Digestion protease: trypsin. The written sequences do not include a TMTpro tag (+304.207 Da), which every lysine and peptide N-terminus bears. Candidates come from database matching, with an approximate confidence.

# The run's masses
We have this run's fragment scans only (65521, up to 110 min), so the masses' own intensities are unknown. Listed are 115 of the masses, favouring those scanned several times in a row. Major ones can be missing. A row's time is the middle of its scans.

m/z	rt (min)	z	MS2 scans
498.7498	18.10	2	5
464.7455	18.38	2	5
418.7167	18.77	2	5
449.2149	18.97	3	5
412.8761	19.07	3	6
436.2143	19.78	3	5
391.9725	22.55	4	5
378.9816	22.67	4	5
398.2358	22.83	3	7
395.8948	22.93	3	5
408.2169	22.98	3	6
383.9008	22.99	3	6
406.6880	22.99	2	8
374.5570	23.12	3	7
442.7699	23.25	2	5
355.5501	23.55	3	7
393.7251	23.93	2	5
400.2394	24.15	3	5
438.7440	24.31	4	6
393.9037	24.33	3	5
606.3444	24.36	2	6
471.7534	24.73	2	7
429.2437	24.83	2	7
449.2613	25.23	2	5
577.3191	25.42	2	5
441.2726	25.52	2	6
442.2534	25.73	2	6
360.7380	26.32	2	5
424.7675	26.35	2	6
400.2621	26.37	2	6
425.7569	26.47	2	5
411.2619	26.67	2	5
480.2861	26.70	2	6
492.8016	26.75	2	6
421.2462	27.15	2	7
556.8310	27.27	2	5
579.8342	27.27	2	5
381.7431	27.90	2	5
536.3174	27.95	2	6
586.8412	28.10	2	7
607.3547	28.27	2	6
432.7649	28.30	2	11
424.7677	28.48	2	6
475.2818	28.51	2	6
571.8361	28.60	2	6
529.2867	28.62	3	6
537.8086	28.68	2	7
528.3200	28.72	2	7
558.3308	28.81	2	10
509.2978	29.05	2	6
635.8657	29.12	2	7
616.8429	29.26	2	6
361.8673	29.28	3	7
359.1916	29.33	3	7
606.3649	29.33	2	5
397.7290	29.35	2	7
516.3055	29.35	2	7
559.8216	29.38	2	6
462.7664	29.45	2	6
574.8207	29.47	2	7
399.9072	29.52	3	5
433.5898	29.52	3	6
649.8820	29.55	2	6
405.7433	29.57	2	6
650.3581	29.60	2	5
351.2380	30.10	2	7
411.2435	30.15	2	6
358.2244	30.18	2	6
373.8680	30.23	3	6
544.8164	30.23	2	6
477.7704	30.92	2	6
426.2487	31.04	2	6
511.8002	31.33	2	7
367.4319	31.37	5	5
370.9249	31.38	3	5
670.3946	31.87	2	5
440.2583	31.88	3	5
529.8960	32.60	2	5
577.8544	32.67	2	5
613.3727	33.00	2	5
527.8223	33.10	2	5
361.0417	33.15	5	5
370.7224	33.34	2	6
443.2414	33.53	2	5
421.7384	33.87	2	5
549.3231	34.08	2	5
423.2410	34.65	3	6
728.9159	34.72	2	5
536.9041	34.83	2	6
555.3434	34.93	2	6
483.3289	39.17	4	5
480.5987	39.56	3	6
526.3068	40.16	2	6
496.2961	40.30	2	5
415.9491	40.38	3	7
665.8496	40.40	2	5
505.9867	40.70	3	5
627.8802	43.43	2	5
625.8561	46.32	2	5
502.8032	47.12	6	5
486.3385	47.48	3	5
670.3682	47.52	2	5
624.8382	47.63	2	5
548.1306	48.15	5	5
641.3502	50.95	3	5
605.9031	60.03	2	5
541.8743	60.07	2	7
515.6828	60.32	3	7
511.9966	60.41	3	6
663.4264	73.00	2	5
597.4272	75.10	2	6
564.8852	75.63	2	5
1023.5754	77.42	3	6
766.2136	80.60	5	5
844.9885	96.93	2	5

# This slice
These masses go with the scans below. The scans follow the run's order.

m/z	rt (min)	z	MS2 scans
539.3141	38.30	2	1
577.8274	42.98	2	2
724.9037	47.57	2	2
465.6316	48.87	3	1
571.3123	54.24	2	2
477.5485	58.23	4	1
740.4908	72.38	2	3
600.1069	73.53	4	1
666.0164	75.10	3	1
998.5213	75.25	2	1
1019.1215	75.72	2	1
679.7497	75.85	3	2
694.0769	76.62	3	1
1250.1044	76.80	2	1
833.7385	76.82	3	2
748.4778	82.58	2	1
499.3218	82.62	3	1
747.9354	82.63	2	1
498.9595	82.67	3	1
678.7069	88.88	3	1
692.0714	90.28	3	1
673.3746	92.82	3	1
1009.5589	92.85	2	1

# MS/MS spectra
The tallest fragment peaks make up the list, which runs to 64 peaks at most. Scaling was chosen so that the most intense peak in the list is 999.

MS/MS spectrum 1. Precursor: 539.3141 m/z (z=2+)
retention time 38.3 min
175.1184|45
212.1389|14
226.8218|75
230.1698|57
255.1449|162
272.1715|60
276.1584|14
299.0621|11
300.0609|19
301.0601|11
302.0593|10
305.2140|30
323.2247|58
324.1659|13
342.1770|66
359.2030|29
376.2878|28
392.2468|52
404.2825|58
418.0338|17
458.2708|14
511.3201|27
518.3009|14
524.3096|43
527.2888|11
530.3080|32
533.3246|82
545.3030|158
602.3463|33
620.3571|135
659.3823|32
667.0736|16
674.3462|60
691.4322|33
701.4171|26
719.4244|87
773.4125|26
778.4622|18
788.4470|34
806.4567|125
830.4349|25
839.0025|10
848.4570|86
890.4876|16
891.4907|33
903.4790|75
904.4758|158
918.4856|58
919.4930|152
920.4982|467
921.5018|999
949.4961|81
Putative IDs: {"VESVSPR": "confident, 99%"}
Assigned peaks: {"y2-17": 255.1449, "y5": 545.3030, "b3": 620.3571, "b5": 806.4567, "b4": 719.4244, "b2": 533.3246, "y3-17": 342.1770, "y6": 674.3462, "y2": 272.1715, "b1": 404.2825, "y1": 175.1184, "b5-18": 788.4470, "b3-18": 602.3463, "a4": 691.4322, "precursor-18^2+": 530.3080, "whole tag": 305.2140, "y3": 359.2030, "a1": 376.2878, "b4-18": 701.4171, "a5": 778.4622, "y4": 458.2708, "y5-18": 527.2888}

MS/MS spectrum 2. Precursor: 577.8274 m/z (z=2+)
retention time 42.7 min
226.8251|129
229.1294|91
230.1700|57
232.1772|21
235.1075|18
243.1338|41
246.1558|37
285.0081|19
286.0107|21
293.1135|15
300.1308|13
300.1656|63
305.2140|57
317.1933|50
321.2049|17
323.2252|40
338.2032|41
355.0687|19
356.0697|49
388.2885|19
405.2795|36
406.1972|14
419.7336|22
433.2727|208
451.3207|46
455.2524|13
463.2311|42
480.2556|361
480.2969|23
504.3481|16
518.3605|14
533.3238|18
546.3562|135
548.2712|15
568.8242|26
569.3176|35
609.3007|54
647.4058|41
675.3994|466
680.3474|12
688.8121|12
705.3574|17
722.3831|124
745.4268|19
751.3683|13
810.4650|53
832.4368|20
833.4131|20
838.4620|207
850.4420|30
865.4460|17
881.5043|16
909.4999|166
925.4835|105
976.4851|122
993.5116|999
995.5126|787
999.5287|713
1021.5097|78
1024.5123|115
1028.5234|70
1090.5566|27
Putative IDs: {"QLEYAAR": "confident, 99%"}
Assigned peaks: {"b3": 675.3994, "y4": 480.2556, "b1": 433.2727, "b4": 838.4620, "b5": 909.4999, "b2": 546.3562, "y6": 722.3831, "y2-17": 229.1294, "y3-17": 300.1656, "whole tag": 305.2140, "y5": 609.3007, "a4": 810.4650, "y3": 317.1933, "y4-17": 463.2311, "a3": 647.4058, "y2": 246.1558, "a1": 405.2795, "precursor-17^2+": 569.3176, "precursor-18^2+": 568.8242, "y6-17": 705.3574, "a5": 881.5043, "a2": 518.3605, "int LEY": 406.1972}

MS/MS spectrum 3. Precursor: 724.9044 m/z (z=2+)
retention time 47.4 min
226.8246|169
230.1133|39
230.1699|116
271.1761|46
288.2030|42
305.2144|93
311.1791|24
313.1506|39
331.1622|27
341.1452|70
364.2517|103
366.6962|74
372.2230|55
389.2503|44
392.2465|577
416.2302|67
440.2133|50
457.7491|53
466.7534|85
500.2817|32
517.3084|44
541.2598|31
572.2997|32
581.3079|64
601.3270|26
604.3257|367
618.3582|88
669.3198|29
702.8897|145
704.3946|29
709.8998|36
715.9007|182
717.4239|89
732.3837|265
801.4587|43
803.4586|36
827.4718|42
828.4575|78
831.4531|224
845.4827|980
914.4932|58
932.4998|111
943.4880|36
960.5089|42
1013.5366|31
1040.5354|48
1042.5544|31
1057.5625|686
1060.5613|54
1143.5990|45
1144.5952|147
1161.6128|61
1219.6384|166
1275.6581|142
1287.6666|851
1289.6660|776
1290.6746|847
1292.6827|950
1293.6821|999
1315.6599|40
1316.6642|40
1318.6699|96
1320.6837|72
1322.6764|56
Putative IDs: {"SPDQVTQTLR": "confident, 99%"}
Assigned peaks: {"y7": 845.4827, "y9": 1057.5625, "b1": 392.2465, "b3": 604.3257, "b4": 732.3837, "b5": 831.4531, "precursor-18^2+": 715.9007, "b6": 932.4998, "a1": 364.2517, "whole tag": 305.2144, "y6": 717.4239, "y5": 618.3582, "y7-17": 828.4575, "int PDQ": 341.1452, "b8": 1161.6128, "b6-18": 914.4932, "y3-17": 372.2230, "b7": 1060.5613, "int PDQV": 440.2133, "y9-17": 1040.5354, "y2-17": 271.1761, "b8-18": 1143.5990, "y4": 517.3084, "y3": 389.2503, "y2": 288.2030, "y7-18": 827.4718, "y8": 960.5089, "int TQT-18": 313.1506, "int TQ": 230.1133, "y8-17": 943.4880, "a5": 803.4586, "y4-17": 500.2817, "int PDQVT": 541.2598, "b7-18": 1042.5544, "int PDQVTQ": 669.3198, "int TQT": 331.1622, "y5-17": 601.3270}

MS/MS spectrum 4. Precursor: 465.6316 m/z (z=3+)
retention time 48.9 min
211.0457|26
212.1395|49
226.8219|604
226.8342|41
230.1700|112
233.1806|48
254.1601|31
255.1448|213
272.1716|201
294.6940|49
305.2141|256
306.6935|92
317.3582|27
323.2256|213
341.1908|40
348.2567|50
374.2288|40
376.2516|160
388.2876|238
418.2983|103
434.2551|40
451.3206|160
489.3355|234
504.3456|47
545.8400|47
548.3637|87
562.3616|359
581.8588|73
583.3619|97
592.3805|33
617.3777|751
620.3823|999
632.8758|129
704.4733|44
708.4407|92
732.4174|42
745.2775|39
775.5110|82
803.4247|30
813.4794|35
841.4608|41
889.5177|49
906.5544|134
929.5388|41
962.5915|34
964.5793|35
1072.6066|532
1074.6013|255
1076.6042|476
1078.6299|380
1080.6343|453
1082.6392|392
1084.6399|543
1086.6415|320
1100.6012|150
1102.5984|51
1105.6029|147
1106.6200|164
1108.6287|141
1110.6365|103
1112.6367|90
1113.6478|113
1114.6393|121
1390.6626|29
Putative IDs: {"ALMAKPR": "leaning, 80%", "other": "doubtful, 20%"}
Assigned peaks: {"b3": 620.3823, "b5^2+": 562.3616, "whole tag": 305.2141, "b2": 489.3355, "y2-17": 255.1448, "y2": 272.1716, "b1": 376.2516, "y5": 906.5544, "y4": 775.5110, "a1": 348.2567, "y5-17": 889.5177, "y3": 704.4733, "a3": 592.3805, "y2-18": 254.1601}

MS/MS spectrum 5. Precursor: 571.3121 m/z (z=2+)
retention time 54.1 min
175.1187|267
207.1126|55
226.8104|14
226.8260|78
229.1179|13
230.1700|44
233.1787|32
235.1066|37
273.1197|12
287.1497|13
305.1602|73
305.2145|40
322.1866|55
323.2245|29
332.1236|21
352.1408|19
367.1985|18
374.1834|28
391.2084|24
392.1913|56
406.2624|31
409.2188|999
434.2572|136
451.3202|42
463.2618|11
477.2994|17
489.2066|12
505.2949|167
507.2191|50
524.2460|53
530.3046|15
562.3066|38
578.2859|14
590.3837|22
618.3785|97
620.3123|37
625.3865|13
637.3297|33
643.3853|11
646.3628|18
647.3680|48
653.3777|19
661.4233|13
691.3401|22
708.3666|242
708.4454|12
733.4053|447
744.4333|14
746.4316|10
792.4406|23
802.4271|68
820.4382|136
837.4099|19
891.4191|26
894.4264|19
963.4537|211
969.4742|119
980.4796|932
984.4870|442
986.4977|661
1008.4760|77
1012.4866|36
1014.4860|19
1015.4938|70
Putative IDs: {"EALDSFR": "confident, 99%"}
Assigned peaks: {"y3": 409.2188, "b4": 733.4053, "y1": 175.1187, "y6": 708.3666, "b2": 505.2949, "b1": 434.2572, "b5": 820.4382, "b3": 618.3785, "y2-17": 305.1602, "b5-18": 802.4271, "y3-17": 392.1913, "y2": 322.1866, "int SF-28": 207.1126, "y4": 524.2460, "y4-17": 507.2191, "whole tag": 305.2145, "precursor-18^2+": 562.3066, "int SF": 235.1066, "y5": 637.3297, "a1": 406.2624, "y3-18": 391.2084, "a5": 792.4406, "a3": 590.3837, "y6-17": 691.3401, "a2": 477.2994, "int LD": 229.1179}

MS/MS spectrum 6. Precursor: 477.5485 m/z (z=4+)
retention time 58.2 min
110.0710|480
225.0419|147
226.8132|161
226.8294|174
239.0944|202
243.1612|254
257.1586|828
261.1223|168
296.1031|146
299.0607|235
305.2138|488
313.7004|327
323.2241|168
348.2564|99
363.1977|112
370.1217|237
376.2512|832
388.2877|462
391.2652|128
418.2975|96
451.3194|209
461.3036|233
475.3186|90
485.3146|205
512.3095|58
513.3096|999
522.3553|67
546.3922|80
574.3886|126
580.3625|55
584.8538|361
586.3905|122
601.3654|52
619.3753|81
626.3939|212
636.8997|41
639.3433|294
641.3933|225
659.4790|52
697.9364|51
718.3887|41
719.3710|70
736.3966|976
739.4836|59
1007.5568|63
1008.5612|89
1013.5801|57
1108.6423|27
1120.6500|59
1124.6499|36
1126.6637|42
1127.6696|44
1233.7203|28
Putative IDs: {"AHLLKPYLTSR": "confident, 99%"}
Assigned peaks: {"b2": 513.3096, "y6": 736.3966, "b1": 376.2512, "b2^2+": 257.1586, "whole tag": 305.2138, "imm. H": 110.0710, "y7^2+": 584.8538, "b3^2+": 313.7004, "y5": 639.3433, "y8^2+": 641.3933, "b3": 626.3939, "a2": 485.3146, "int PY": 261.1223, "b5^3+": 391.2652, "b5^2+": 586.3905, "y3": 363.1977, "a1": 348.2564, "int LK": 546.3922, "y6-17": 719.3710, "b4": 739.4836, "int LLK": 659.4790, "y9^2+": 697.9364, "y6-18": 718.3887}

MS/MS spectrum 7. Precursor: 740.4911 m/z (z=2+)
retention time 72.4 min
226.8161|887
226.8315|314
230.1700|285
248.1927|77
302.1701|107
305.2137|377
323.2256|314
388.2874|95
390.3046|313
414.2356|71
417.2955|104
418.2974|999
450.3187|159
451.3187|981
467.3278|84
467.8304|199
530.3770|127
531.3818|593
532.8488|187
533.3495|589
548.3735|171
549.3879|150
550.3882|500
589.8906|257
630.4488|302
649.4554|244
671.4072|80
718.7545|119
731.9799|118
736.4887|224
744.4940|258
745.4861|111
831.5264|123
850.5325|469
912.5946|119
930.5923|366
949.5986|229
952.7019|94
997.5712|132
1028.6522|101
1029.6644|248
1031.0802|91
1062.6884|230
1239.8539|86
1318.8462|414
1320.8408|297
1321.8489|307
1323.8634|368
Putative IDs: {"ILVNSVVK": "confident, 99%"}
Assigned peaks: {"b1": 418.2974, "y1": 451.3187, "b2": 531.3818, "y2": 550.3882, "y5": 850.5325, "whole tag": 305.2137, "b6": 930.5923, "a1": 390.3046, "b3": 630.4488, "b4": 744.4940, "b7": 1029.6644, "y3": 649.4554, "y7": 1062.6884, "y6": 949.5986, "y4": 736.4887, "b5": 831.5264, "precursor-17^2+": 731.9799, "int LVNS": 414.2356}

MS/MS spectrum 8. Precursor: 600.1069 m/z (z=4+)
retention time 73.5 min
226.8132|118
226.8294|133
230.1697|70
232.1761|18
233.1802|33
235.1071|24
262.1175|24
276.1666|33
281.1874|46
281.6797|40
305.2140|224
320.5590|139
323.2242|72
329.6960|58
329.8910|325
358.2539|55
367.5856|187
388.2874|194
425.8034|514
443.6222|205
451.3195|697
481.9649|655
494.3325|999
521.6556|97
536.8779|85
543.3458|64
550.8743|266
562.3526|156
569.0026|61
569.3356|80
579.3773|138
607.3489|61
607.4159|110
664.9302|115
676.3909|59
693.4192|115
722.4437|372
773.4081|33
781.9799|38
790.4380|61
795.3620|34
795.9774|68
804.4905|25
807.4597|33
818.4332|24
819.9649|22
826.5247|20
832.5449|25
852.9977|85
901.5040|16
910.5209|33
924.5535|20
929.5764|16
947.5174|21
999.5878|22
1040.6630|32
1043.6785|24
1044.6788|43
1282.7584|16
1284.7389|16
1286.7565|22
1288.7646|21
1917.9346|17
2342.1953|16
Putative IDs: {"LKHLLDDFNNQK": "confident, 99%"}
Assigned peaks: {"b3^2+": 494.3325, "y1": 451.3195, "b7^3+": 481.9649, "b2^2+": 425.8034, "b7^2+": 722.4437, "b3^3+": 329.8910, "b4^2+": 550.8743, "whole tag": 305.2140, "b6^3+": 443.6222, "b4^3+": 367.5856, "y2-17": 562.3526, "y2": 579.3773, "y3": 693.4192, "b6^2+": 664.9302, "b5^2+": 607.4159, "b9^2+": 852.9977, "b9^3+ iso1": 569.3356, "b8^2+": 795.9774, "y4-17": 790.4380, "b9^3+": 569.0026, "y3-17": 676.3909, "y2-17^2+": 281.6797, "y4": 807.4597, "int FN": 262.1175, "b10-17^2+": 901.5040}

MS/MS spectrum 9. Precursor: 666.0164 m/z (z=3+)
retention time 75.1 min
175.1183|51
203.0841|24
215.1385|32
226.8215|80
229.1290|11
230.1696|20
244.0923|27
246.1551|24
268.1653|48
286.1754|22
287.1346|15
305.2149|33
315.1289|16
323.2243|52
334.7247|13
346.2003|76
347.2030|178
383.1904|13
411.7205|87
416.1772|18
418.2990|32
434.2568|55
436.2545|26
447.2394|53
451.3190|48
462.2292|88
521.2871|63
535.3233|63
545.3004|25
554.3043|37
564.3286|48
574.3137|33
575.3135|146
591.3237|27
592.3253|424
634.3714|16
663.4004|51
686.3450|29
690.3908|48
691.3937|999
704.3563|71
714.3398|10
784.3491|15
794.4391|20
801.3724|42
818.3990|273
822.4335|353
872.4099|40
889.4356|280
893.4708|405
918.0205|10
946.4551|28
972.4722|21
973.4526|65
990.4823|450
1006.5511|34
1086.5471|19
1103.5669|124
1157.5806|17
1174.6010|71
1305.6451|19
Putative IDs: {"ESAVMAITANELDTAR": "confident, 99%"}
Assigned peaks: {"b4": 691.3937, "y9": 990.4823, "b3": 592.3253, "b6": 893.4708, "b5": 822.4335, "y8": 889.4356, "y7": 818.3990, "y3": 347.2030, "y5": 575.3135, "y10": 1103.5669, "y4": 462.2292, "y11": 1174.6010, "y6": 704.3563, "y9-17": 973.4526, "b2": 521.2871, "b1": 434.2568, "y1": 175.1183, "a4": 663.4004, "a3": 564.3286, "int AIT-18": 268.1653, "y7-17": 801.3724, "y8-17": 872.4099, "b7": 1006.5511, "b3-18": 574.3137, "whole tag": 305.2149, "int IT": 215.1385, "y6-18": 686.3450, "int NE": 244.0923, "int MA": 203.0841, "y2": 246.1551, "int AIT": 286.1754, "y9-18": 972.4722, "a5": 794.4391, "y10-17": 1086.5471, "y12": 1305.6451, "int TANE": 416.1772, "y11-17": 1157.5806, "int ANE": 315.1289, "int TAN": 287.1346, "y2-17": 229.1290}

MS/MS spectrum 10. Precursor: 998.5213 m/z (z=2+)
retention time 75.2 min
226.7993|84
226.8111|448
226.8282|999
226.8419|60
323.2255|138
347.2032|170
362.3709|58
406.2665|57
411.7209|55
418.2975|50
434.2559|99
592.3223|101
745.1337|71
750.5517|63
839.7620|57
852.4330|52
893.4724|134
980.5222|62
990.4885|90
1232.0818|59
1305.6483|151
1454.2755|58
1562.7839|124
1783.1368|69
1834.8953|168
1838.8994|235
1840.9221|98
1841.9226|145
Same neutral mass as scan 9, in a different charge state and at about the same time. Recurring here: that scan's b1, b3, b6, y3, y9 and y12.
Putative IDs: {"ESAVMAITANELDTAR": "fairly confident, 90%"}
Assigned peaks: {"y3": 347.2032, "y12": 1305.6483, "b6": 893.4724, "y15": 1562.7839, "b3": 592.3223, "b1": 434.2559, "y9": 990.4885, "a1": 406.2665}

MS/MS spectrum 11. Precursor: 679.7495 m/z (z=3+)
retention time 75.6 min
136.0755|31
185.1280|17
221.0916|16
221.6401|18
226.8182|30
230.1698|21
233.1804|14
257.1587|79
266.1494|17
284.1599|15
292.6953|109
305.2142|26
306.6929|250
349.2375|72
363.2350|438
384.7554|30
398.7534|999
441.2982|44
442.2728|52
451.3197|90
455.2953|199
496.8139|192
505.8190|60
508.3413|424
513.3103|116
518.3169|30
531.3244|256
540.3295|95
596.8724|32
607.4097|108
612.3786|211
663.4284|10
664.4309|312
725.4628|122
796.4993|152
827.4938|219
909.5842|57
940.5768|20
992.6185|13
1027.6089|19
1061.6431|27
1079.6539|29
Putative IDs: {"HAVIALTSIYGVGK": "confident, 99%"}
Assigned peaks: {"b5^2+": 398.7534, "b4^2+": 363.2350, "y2": 508.3413, "y4": 664.4309, "b3^2+": 306.6929, "y5": 827.4938, "b3": 612.3786, "b6^2+": 455.2953, "b7-18^2+": 496.8139, "b5": 796.4993, "b4": 725.4628, "b2": 513.3103, "y3": 607.4097, "b8-18^2+": 540.3295, "y1": 451.3197, "b2^2+": 257.1587, "b7^2+": 505.8190, "b6": 909.5842, "b1": 442.2728, "b9-18^2+": 596.8724, "imm. Y": 136.0755, "b8-18": 1079.6539, "whole tag": 305.2142, "y6": 940.5768, "y7": 1027.6089, "b1^2+": 221.6401, "int IA": 185.1280, "int YG": 221.0916, "b7-18": 992.6185}

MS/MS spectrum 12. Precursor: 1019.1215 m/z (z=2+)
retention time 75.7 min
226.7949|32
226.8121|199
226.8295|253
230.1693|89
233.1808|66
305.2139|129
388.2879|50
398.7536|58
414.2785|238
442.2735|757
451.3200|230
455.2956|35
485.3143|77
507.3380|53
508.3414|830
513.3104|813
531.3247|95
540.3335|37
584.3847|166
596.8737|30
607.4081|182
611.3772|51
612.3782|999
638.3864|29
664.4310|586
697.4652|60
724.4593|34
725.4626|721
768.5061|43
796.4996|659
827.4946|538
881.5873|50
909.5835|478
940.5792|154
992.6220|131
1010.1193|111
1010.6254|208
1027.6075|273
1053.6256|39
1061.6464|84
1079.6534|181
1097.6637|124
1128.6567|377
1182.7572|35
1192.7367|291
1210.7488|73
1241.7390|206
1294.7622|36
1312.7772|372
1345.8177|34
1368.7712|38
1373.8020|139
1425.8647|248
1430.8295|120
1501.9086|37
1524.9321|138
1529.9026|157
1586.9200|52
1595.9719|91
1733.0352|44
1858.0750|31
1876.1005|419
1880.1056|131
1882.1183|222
Same neutral mass as scan 11, at another charge and at about the same time. Shared peaks include that scan's b6, y1, y2, y3, y4, y5, y6 and y7.
Putative IDs: {"HAVIALTSIYGVGK": "confident, 99%"}
Assigned peaks: {"b3": 612.3782, "y2": 508.3414, "b2": 513.3104, "b1": 442.2735, "b4": 725.4626, "b5": 796.4996, "y4": 664.4310, "y5": 827.4946, "b6": 909.5835, "y8": 1128.6567, "y10": 1312.7772, "b9-18": 1192.7367, "y7": 1027.6075, "y11": 1425.8647, "a1": 414.2785, "y1": 451.3200, "b7": 1010.6254, "y9": 1241.7390, "y3": 607.4081, "b8-18": 1079.6534, "a3": 584.3847, "b12": 1529.9026, "y6": 940.5792, "b10": 1373.8020, "y12": 1524.9321, "b7-18": 992.6220, "whole tag": 305.2139, "b8": 1097.6637, "b11": 1430.8295, "precursor-18^2+": 1010.1193, "y13": 1595.9719, "a2": 485.3143, "b9": 1210.7488, "a4": 697.4652, "b13": 1586.9200, "a6": 881.5873, "a5": 768.5061, "b8-18^2+": 540.3335, "a12": 1501.9086, "y10-18": 1294.7622, "a9": 1182.7572, "a10": 1345.8177, "b9-18^2+": 596.8737}

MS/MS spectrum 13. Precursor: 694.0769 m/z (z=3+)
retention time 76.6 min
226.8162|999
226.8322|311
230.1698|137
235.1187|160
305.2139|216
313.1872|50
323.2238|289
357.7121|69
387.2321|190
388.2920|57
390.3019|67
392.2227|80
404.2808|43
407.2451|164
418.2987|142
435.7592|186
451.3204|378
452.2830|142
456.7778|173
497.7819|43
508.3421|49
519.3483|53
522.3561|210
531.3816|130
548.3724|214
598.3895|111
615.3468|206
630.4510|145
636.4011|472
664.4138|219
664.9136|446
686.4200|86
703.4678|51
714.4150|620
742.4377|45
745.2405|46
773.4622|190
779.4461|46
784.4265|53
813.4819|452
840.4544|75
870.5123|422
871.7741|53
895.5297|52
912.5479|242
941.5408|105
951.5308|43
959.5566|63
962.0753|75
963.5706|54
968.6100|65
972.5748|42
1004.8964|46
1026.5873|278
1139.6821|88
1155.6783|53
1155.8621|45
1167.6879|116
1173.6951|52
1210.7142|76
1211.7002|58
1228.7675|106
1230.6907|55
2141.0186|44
Putative IDs: {"FYVVVNIAPHNAK": "confident, 99%"}
Assigned peaks: {"b3": 714.4150, "y3": 636.4011, "b4": 813.4819, "y5": 870.5123, "y1": 451.3204, "b6": 1026.5873, "b5": 912.5479, "whole tag": 305.2139, "y2": 522.3561, "b2": 615.3468, "y4^2+": 387.2321, "y4": 773.4622, "y5^2+": 435.7592, "int PH": 235.1187, "b1": 452.2830, "y6": 941.5408, "b7": 1139.6821, "a3": 686.4200, "b8": 1210.7142, "int VVN": 313.1872}

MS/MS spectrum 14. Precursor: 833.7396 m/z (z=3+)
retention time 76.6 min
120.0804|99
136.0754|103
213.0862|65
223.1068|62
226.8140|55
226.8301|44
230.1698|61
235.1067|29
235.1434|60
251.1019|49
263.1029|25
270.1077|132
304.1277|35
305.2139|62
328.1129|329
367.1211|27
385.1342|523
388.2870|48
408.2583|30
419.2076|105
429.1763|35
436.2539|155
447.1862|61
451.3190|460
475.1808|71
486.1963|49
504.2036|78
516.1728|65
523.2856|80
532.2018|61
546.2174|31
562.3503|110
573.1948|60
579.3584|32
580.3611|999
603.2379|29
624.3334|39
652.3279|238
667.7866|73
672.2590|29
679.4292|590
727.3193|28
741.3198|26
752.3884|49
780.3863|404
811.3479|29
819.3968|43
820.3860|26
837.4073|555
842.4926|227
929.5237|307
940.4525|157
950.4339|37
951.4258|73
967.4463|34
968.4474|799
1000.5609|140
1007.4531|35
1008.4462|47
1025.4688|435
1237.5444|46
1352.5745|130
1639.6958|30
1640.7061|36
Putative IDs: {"MSEQGMGPDDFASYVEK": "confident, 99%"}
Assigned peaks: {"y2": 580.3611, "b6": 968.4474, "y3": 679.4292, "b5": 837.4073, "int GPDD": 385.1342, "y1": 451.3190, "b7": 1025.4688, "b4": 780.3863, "int PDD": 328.1129, "y5": 929.5237, "b3": 652.3279, "y4": 842.4926, "a6": 940.4525, "b1": 436.2539, "y6": 1000.5609, "int GPD": 270.1077, "b10": 1352.5745, "y2-18": 562.3503, "imm. Y": 136.0754, "imm. F": 120.0804, "b2": 523.2856, "b6-17": 951.4258, "int PDDF": 475.1808, "int PD": 213.0862, "int SY-28": 223.1068, "whole tag": 305.2139, "a4": 752.3884, "int SY": 251.1019, "b7-17": 1008.4462, "b9": 1237.5444, "b5-18": 819.3968, "a3": 624.3334, "b6-18": 950.4339, "b13-18 iso1": 1640.7061, "b7-18": 1007.4531, "int PDDFA": 546.2174, "a1": 408.2583, "b13-18": 1639.6958, "int DF-28": 235.1067, "b5-17": 820.3860, "int DF": 263.1029}

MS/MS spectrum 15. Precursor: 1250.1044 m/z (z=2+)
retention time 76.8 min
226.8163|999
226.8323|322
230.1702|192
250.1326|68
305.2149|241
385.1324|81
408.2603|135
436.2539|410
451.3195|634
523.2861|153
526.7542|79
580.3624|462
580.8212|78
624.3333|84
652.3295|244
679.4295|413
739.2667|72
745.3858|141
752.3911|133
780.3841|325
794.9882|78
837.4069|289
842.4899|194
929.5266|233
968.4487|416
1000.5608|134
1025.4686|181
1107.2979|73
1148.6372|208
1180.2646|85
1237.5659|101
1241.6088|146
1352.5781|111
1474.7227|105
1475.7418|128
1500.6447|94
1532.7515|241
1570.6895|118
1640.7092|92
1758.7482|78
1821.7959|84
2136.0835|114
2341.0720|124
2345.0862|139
The same neutral mass as scan 14, in a different charge state and at about the same time. Recurring here: scan 14's b7, b10, y1, y2, y3, y4, y5 and y6.
Putative IDs: {"MSEQGMGPDDFASYVEK": "confident, 99%"}
Assigned peaks: {"y1": 451.3195, "y2": 580.3624, "b6": 968.4487, "y3": 679.4295, "b1": 436.2539, "b4": 780.3841, "b5": 837.4069, "b3": 652.3295, "whole tag": 305.2149, "y5": 929.5266, "y4": 842.4899, "b7": 1025.4686, "b2": 523.2861, "a1": 408.2603, "y6": 1000.5608, "a4": 752.3911, "b12": 1570.6895, "b10": 1352.5781, "y10": 1474.7227, "a3": 624.3333, "int GPDD": 385.1324}

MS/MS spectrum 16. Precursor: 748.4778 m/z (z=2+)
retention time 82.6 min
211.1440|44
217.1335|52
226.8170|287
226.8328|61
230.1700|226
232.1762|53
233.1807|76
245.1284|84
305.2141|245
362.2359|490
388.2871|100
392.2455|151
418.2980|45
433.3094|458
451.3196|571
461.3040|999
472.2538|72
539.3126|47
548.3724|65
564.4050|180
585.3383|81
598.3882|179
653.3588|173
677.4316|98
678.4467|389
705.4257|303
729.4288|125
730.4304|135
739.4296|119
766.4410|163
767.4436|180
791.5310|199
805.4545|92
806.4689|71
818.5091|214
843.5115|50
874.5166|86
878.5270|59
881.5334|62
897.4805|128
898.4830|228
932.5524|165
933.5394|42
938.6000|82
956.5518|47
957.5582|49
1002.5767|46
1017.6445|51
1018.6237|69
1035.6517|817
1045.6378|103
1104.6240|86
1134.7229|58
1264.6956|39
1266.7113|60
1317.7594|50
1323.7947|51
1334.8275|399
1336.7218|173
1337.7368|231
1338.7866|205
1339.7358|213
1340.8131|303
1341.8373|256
Putative IDs: {"GVPFINLK": "confident, 99%"}
Assigned peaks: {"b2": 461.3040, "y6": 1035.6517, "y1": 451.3196, "b1": 362.2359, "a2": 433.3094, "y3": 678.4467, "b4": 705.4257, "whole tag": 305.2141, "b5": 818.5091, "y4": 791.5310, "y2": 564.4050, "b6": 932.5524, "b7": 1045.6378, "a4": 677.4316, "int PF": 245.1284, "y5": 938.6000, "int PFINL": 585.3383, "int PFIN": 472.2538, "y6-17": 1018.6237, "y7": 1134.7229, "int PF-28": 217.1335, "a7": 1017.6445}
Another precursor seems to contribute: SFNLMFK/2 at m/z 747.94, with b2 539.3126, y2 598.3882, b3 653.3588, y3 729.4288, b4 766.4410, b5 897.4805, y5 956.5518

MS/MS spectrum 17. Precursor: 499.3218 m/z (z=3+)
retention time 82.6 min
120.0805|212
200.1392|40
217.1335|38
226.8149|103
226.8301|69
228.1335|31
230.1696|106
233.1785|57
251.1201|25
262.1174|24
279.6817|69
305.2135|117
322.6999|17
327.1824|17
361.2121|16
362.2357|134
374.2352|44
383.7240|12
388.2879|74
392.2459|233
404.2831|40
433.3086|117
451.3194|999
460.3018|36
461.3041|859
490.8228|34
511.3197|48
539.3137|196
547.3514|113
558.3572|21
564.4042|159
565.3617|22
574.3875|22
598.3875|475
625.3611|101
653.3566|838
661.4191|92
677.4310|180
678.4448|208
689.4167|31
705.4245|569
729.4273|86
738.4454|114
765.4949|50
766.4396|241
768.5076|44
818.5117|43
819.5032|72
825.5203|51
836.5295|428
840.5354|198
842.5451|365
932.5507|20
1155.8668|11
Same neutral mass as scan 16, in a different charge state and at about the same time. The peaks in common include scan 16's b1, b2, b4, b5, b6, y1, y2 and y3.
Putative IDs: {"GVPFINLK": "confident, 99%"}
Assigned peaks: {"y1": 451.3194, "b2": 461.3041, "b4": 705.4245, "imm. F": 120.0805, "y3": 678.4448, "a4": 677.4310, "y2": 564.4042, "b1": 362.2357, "a2": 433.3086, "whole tag": 305.2135, "y3-17": 661.4191, "b5": 818.5117, "int IN-28": 200.1392, "int IN": 228.1335, "b3": 558.3572, "b6": 932.5507}

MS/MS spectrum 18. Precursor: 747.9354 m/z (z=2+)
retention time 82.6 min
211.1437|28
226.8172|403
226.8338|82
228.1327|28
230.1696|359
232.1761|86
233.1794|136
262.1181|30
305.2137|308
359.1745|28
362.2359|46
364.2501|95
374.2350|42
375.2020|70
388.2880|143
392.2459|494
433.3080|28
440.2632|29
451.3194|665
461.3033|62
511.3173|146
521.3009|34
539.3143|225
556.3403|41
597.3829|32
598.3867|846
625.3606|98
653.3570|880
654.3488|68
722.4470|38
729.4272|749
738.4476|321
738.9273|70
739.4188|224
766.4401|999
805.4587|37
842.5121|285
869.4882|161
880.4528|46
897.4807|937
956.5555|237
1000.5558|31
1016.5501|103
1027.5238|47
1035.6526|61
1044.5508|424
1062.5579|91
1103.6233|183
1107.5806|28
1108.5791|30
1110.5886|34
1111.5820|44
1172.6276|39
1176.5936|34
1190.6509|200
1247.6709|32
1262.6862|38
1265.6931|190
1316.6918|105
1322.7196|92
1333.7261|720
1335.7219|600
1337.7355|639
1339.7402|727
Putative IDs: {"SFNLMFK": "confident, 99%"}
Assigned peaks: {"b4": 766.4401, "b5": 897.4807, "b3": 653.3570, "y2": 598.3867, "y3": 729.4272, "y1": 451.3194, "b1": 392.2459, "b6": 1044.5508, "a4": 738.4476, "whole tag": 305.2137, "y4": 842.5121, "y5": 956.5555, "b2": 539.3143, "precursor-17^2+": 739.4188, "y6": 1103.6233, "a5": 869.4882, "a2": 511.3173, "a6": 1016.5501, "a3": 625.3606, "a1": 364.2501, "precursor-18^2+": 738.9273, "int FNL": 375.2020, "b6-17": 1027.5238, "b5-17": 880.4528, "b2-18": 521.3009, "int FN": 262.1181, "int NL": 228.1327, "y1-18": 433.3080, "int NLM": 359.1745}

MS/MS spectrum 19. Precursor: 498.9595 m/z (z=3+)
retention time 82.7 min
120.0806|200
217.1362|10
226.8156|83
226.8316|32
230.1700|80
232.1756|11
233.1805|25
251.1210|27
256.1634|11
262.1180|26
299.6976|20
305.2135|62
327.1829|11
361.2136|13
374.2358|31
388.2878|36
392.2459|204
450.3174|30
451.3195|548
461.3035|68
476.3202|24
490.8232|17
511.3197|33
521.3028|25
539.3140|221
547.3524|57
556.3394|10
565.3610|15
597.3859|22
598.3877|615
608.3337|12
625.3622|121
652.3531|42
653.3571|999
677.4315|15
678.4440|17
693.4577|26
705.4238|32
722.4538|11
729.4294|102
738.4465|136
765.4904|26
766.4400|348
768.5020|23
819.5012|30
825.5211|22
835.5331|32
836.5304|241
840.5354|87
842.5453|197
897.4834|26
The same neutral mass as scan 18, in a different charge state and at about the same time. Recurring here: scan 18's b1, b2, b3, b4, b5, y1, y2 and y3.
Putative IDs: {"SFNLMFK": "confident, 99%"}
Assigned peaks: {"b3": 653.3571, "y2": 598.3877, "y1": 451.3195, "b4": 766.4400, "b2": 539.3140, "b1": 392.2459, "imm. F": 120.0806, "a4": 738.4465, "a3": 625.3622, "y3": 729.4294, "whole tag": 305.2135, "a2": 511.3197, "b5": 897.4834, "int FN": 262.1180, "b2-18": 521.3028, "y2^2+": 299.6976}

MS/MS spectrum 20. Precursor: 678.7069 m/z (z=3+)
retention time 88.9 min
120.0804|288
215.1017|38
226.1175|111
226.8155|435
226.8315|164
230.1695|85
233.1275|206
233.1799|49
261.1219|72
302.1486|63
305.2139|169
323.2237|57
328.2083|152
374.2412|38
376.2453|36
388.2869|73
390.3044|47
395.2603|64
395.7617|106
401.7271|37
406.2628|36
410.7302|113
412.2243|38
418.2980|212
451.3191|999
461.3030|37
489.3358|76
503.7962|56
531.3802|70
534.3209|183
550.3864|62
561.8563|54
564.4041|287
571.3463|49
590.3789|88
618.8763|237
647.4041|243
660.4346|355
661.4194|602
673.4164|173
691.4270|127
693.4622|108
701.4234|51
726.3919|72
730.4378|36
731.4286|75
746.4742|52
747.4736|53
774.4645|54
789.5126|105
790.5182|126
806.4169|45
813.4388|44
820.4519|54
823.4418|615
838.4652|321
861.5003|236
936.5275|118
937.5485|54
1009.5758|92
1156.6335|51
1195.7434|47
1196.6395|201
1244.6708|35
Putative IDs: {"IATTM(ox)PYIPGFLSFR": "confident, 99%"}
Assigned peaks: {"y7": 823.4418, "b5": 838.4652, "imm. F": 120.0804, "b1": 418.2980, "y10": 1196.6395, "b4-18": 673.4164, "whole tag": 305.2139, "b4": 691.4270, "y8": 936.5275, "b3": 590.3789, "b2": 489.3358, "y6": 726.3919, "int PGF": 302.1486, "b5-64": 774.4645, "b5-18": 820.4519, "a1": 390.3044, "y7-17": 806.4169, "y7^2+": 412.2243}
Another precursor seems to contribute: TGAIVDFFSPGALK/3 at m/z 677.73, with y1 451.3191, b3 534.3209, y2 564.4041, b4 647.4041, b5 746.4742, y5 789.5126, b6 861.5003

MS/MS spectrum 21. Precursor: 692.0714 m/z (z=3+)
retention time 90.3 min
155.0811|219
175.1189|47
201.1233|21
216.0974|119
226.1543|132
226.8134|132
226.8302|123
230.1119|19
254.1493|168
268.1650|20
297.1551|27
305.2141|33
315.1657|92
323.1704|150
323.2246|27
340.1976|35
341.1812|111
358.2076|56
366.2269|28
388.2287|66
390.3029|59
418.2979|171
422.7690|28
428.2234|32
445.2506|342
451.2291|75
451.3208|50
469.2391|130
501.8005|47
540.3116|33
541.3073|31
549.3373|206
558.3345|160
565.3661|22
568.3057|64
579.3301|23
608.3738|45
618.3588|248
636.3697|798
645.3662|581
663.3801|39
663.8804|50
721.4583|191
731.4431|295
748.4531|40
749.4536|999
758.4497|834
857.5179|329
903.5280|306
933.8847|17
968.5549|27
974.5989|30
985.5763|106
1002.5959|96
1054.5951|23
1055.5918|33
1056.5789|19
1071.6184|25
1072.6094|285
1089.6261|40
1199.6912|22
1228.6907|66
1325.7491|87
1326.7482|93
Putative IDs: {"LMSIPGVSQVISIGGGVR": "confident, 99%"}
Assigned peaks: {"b4": 749.4536, "y8": 758.4497, "b3": 636.3697, "y7": 645.3662, "y5": 445.2506, "y9": 857.5179, "b6": 903.5280, "b4-18": 731.4431, "y11": 1072.6094, "b3-18": 618.3588, "int PG": 155.0811, "b2": 549.3373, "a4": 721.4583, "b1": 418.2979, "int PGV": 254.1493, "y6": 558.3345, "int PGVSQ": 469.2391, "int SQ": 216.0974, "int PGVS": 341.1812, "y10": 985.5763, "b7": 1002.5959, "y14 iso1": 1326.7482, "int VSQ": 315.1657, "y14": 1325.7491, "y13": 1228.6907, "y4": 388.2287, "int PGVSQV": 568.3057, "a1": 390.3029, "y14^2+ iso1": 663.8804, "y1": 175.1189, "a3": 608.3738, "b8": 1089.6261, "y14^2+": 663.3801, "whole tag": 305.2141, "y5-17": 428.2234, "y6-17": 541.3073, "a7": 974.5989, "int VSQ-18": 297.1551, "y10-17": 968.5549, "b8-18": 1071.6184, "y11-18": 1054.5951, "int SI": 201.1233, "int IPG": 268.1650}

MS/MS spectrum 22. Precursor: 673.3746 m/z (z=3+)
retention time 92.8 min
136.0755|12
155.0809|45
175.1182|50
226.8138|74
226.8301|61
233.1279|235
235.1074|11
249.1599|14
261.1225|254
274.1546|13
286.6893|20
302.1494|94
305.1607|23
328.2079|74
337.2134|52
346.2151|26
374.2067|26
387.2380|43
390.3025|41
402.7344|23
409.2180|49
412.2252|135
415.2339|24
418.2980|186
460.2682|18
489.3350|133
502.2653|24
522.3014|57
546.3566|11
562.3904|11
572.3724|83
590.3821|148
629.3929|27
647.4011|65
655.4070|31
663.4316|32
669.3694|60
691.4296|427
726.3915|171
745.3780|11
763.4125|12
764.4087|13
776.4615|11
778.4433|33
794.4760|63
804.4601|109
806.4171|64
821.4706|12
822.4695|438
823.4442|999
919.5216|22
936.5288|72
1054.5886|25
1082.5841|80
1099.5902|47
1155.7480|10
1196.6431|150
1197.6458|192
Compared with scan 20, the neutral mass is about 16.00 Da lighter. Shared peaks include scan 20's b2, b3, b4, y6, y7, y7^2+, y8 and y10. Moved by the same mass: scan 20's b5 to 822.4695.
Putative IDs: {"IATTMPYIPGFLSFR": "confident, 99%"}
Assigned peaks: {"y7": 823.4442, "b5": 822.4695, "b4": 691.4296, "int PY": 261.1225, "int PY-28": 233.1279, "y10 iso1": 1197.6458, "b1": 418.2980, "y6": 726.3915, "y10": 1196.6431, "b3": 590.3821, "y7^2+": 412.2252, "b2": 489.3350, "b5-18": 804.4601, "int PGF": 302.1494, "b3-18": 572.3724, "b7": 1082.5841, "y8": 936.5288, "y7-17": 806.4171, "a5": 794.4760, "y5": 669.3694, "y4": 522.3014, "y1": 175.1182, "y3": 409.2180, "y9": 1099.5902, "int PG": 155.0809, "a1": 390.3025, "a4": 663.4316, "int PYI": 374.2067, "a7": 1054.5886, "int IPGF": 415.2339, "int PGFLS": 502.2653, "y2-17": 305.1607, "b6": 919.5216, "imm. Y": 136.0755, "int SF": 235.1074, "a3": 562.3904}

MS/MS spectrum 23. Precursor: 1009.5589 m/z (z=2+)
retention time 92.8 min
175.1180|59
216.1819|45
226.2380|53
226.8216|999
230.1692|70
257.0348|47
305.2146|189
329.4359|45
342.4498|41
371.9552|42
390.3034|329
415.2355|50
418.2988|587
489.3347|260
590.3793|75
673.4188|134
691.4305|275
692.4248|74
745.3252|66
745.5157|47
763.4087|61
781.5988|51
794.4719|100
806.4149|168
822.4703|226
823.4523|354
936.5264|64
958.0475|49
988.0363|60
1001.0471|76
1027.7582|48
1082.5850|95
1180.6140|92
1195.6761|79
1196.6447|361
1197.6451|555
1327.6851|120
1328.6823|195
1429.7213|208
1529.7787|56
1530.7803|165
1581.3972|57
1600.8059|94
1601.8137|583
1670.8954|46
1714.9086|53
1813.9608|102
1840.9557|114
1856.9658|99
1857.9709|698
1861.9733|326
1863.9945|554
The same neutral mass as scan 22, in a different charge state and at about the same time. The peaks in common include scan 22's b3, b4, b5, b7, y1, y7, y8 and y10.
Putative IDs: {"IATTMPYIPGFLSFR": "confident, 99%"}
Assigned peaks: {"b1": 418.2988, "y10": 1196.6447, "y7": 823.4523, "a1": 390.3034, "b4": 691.4305, "b2": 489.3347, "b5": 822.4703, "y11 iso1": 1328.6823, "whole tag": 305.2146, "y7-17": 806.4149, "b4-18": 673.4188, "y11": 1327.6851, "a5": 794.4719, "b7": 1082.5850, "y14": 1600.8059, "b8": 1195.6761, "precursor-17^2+": 1001.0471, "b3": 590.3793, "y8": 936.5264, "y1": 175.1180, "y13": 1529.7787, "int IPGF": 415.2355}

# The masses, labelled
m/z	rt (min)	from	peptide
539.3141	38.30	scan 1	VESVSPR
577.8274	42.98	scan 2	QLEYAAR
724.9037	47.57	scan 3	SPDQVTQTLR
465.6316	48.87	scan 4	ALMAKPR (uncertain)
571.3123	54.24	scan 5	EALDSFR
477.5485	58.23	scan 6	AHLLKPYLTSR
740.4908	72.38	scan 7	ILVNSVVK
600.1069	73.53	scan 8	LKHLLDDFNNQK
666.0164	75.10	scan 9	ESAVMAITANELDTAR
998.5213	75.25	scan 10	ESAVMAITANELDTAR
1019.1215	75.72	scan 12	HAVIALTSIYGVGK
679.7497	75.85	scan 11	HAVIALTSIYGVGK
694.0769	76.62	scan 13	FYVVVNIAPHNAK
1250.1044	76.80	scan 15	MSEQGMGPDDFASYVEK
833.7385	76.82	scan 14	MSEQGMGPDDFASYVEK
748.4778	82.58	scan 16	GVPFINLK
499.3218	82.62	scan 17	GVPFINLK
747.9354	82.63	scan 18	SFNLMFK
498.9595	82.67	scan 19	SFNLMFK
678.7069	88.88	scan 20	IATTM(ox)PYIPGFLSFR
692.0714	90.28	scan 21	LMSIPGVSQVISIGGGVR
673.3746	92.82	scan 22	IATTMPYIPGFLSFR
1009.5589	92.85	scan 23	IATTMPYIPGFLSFR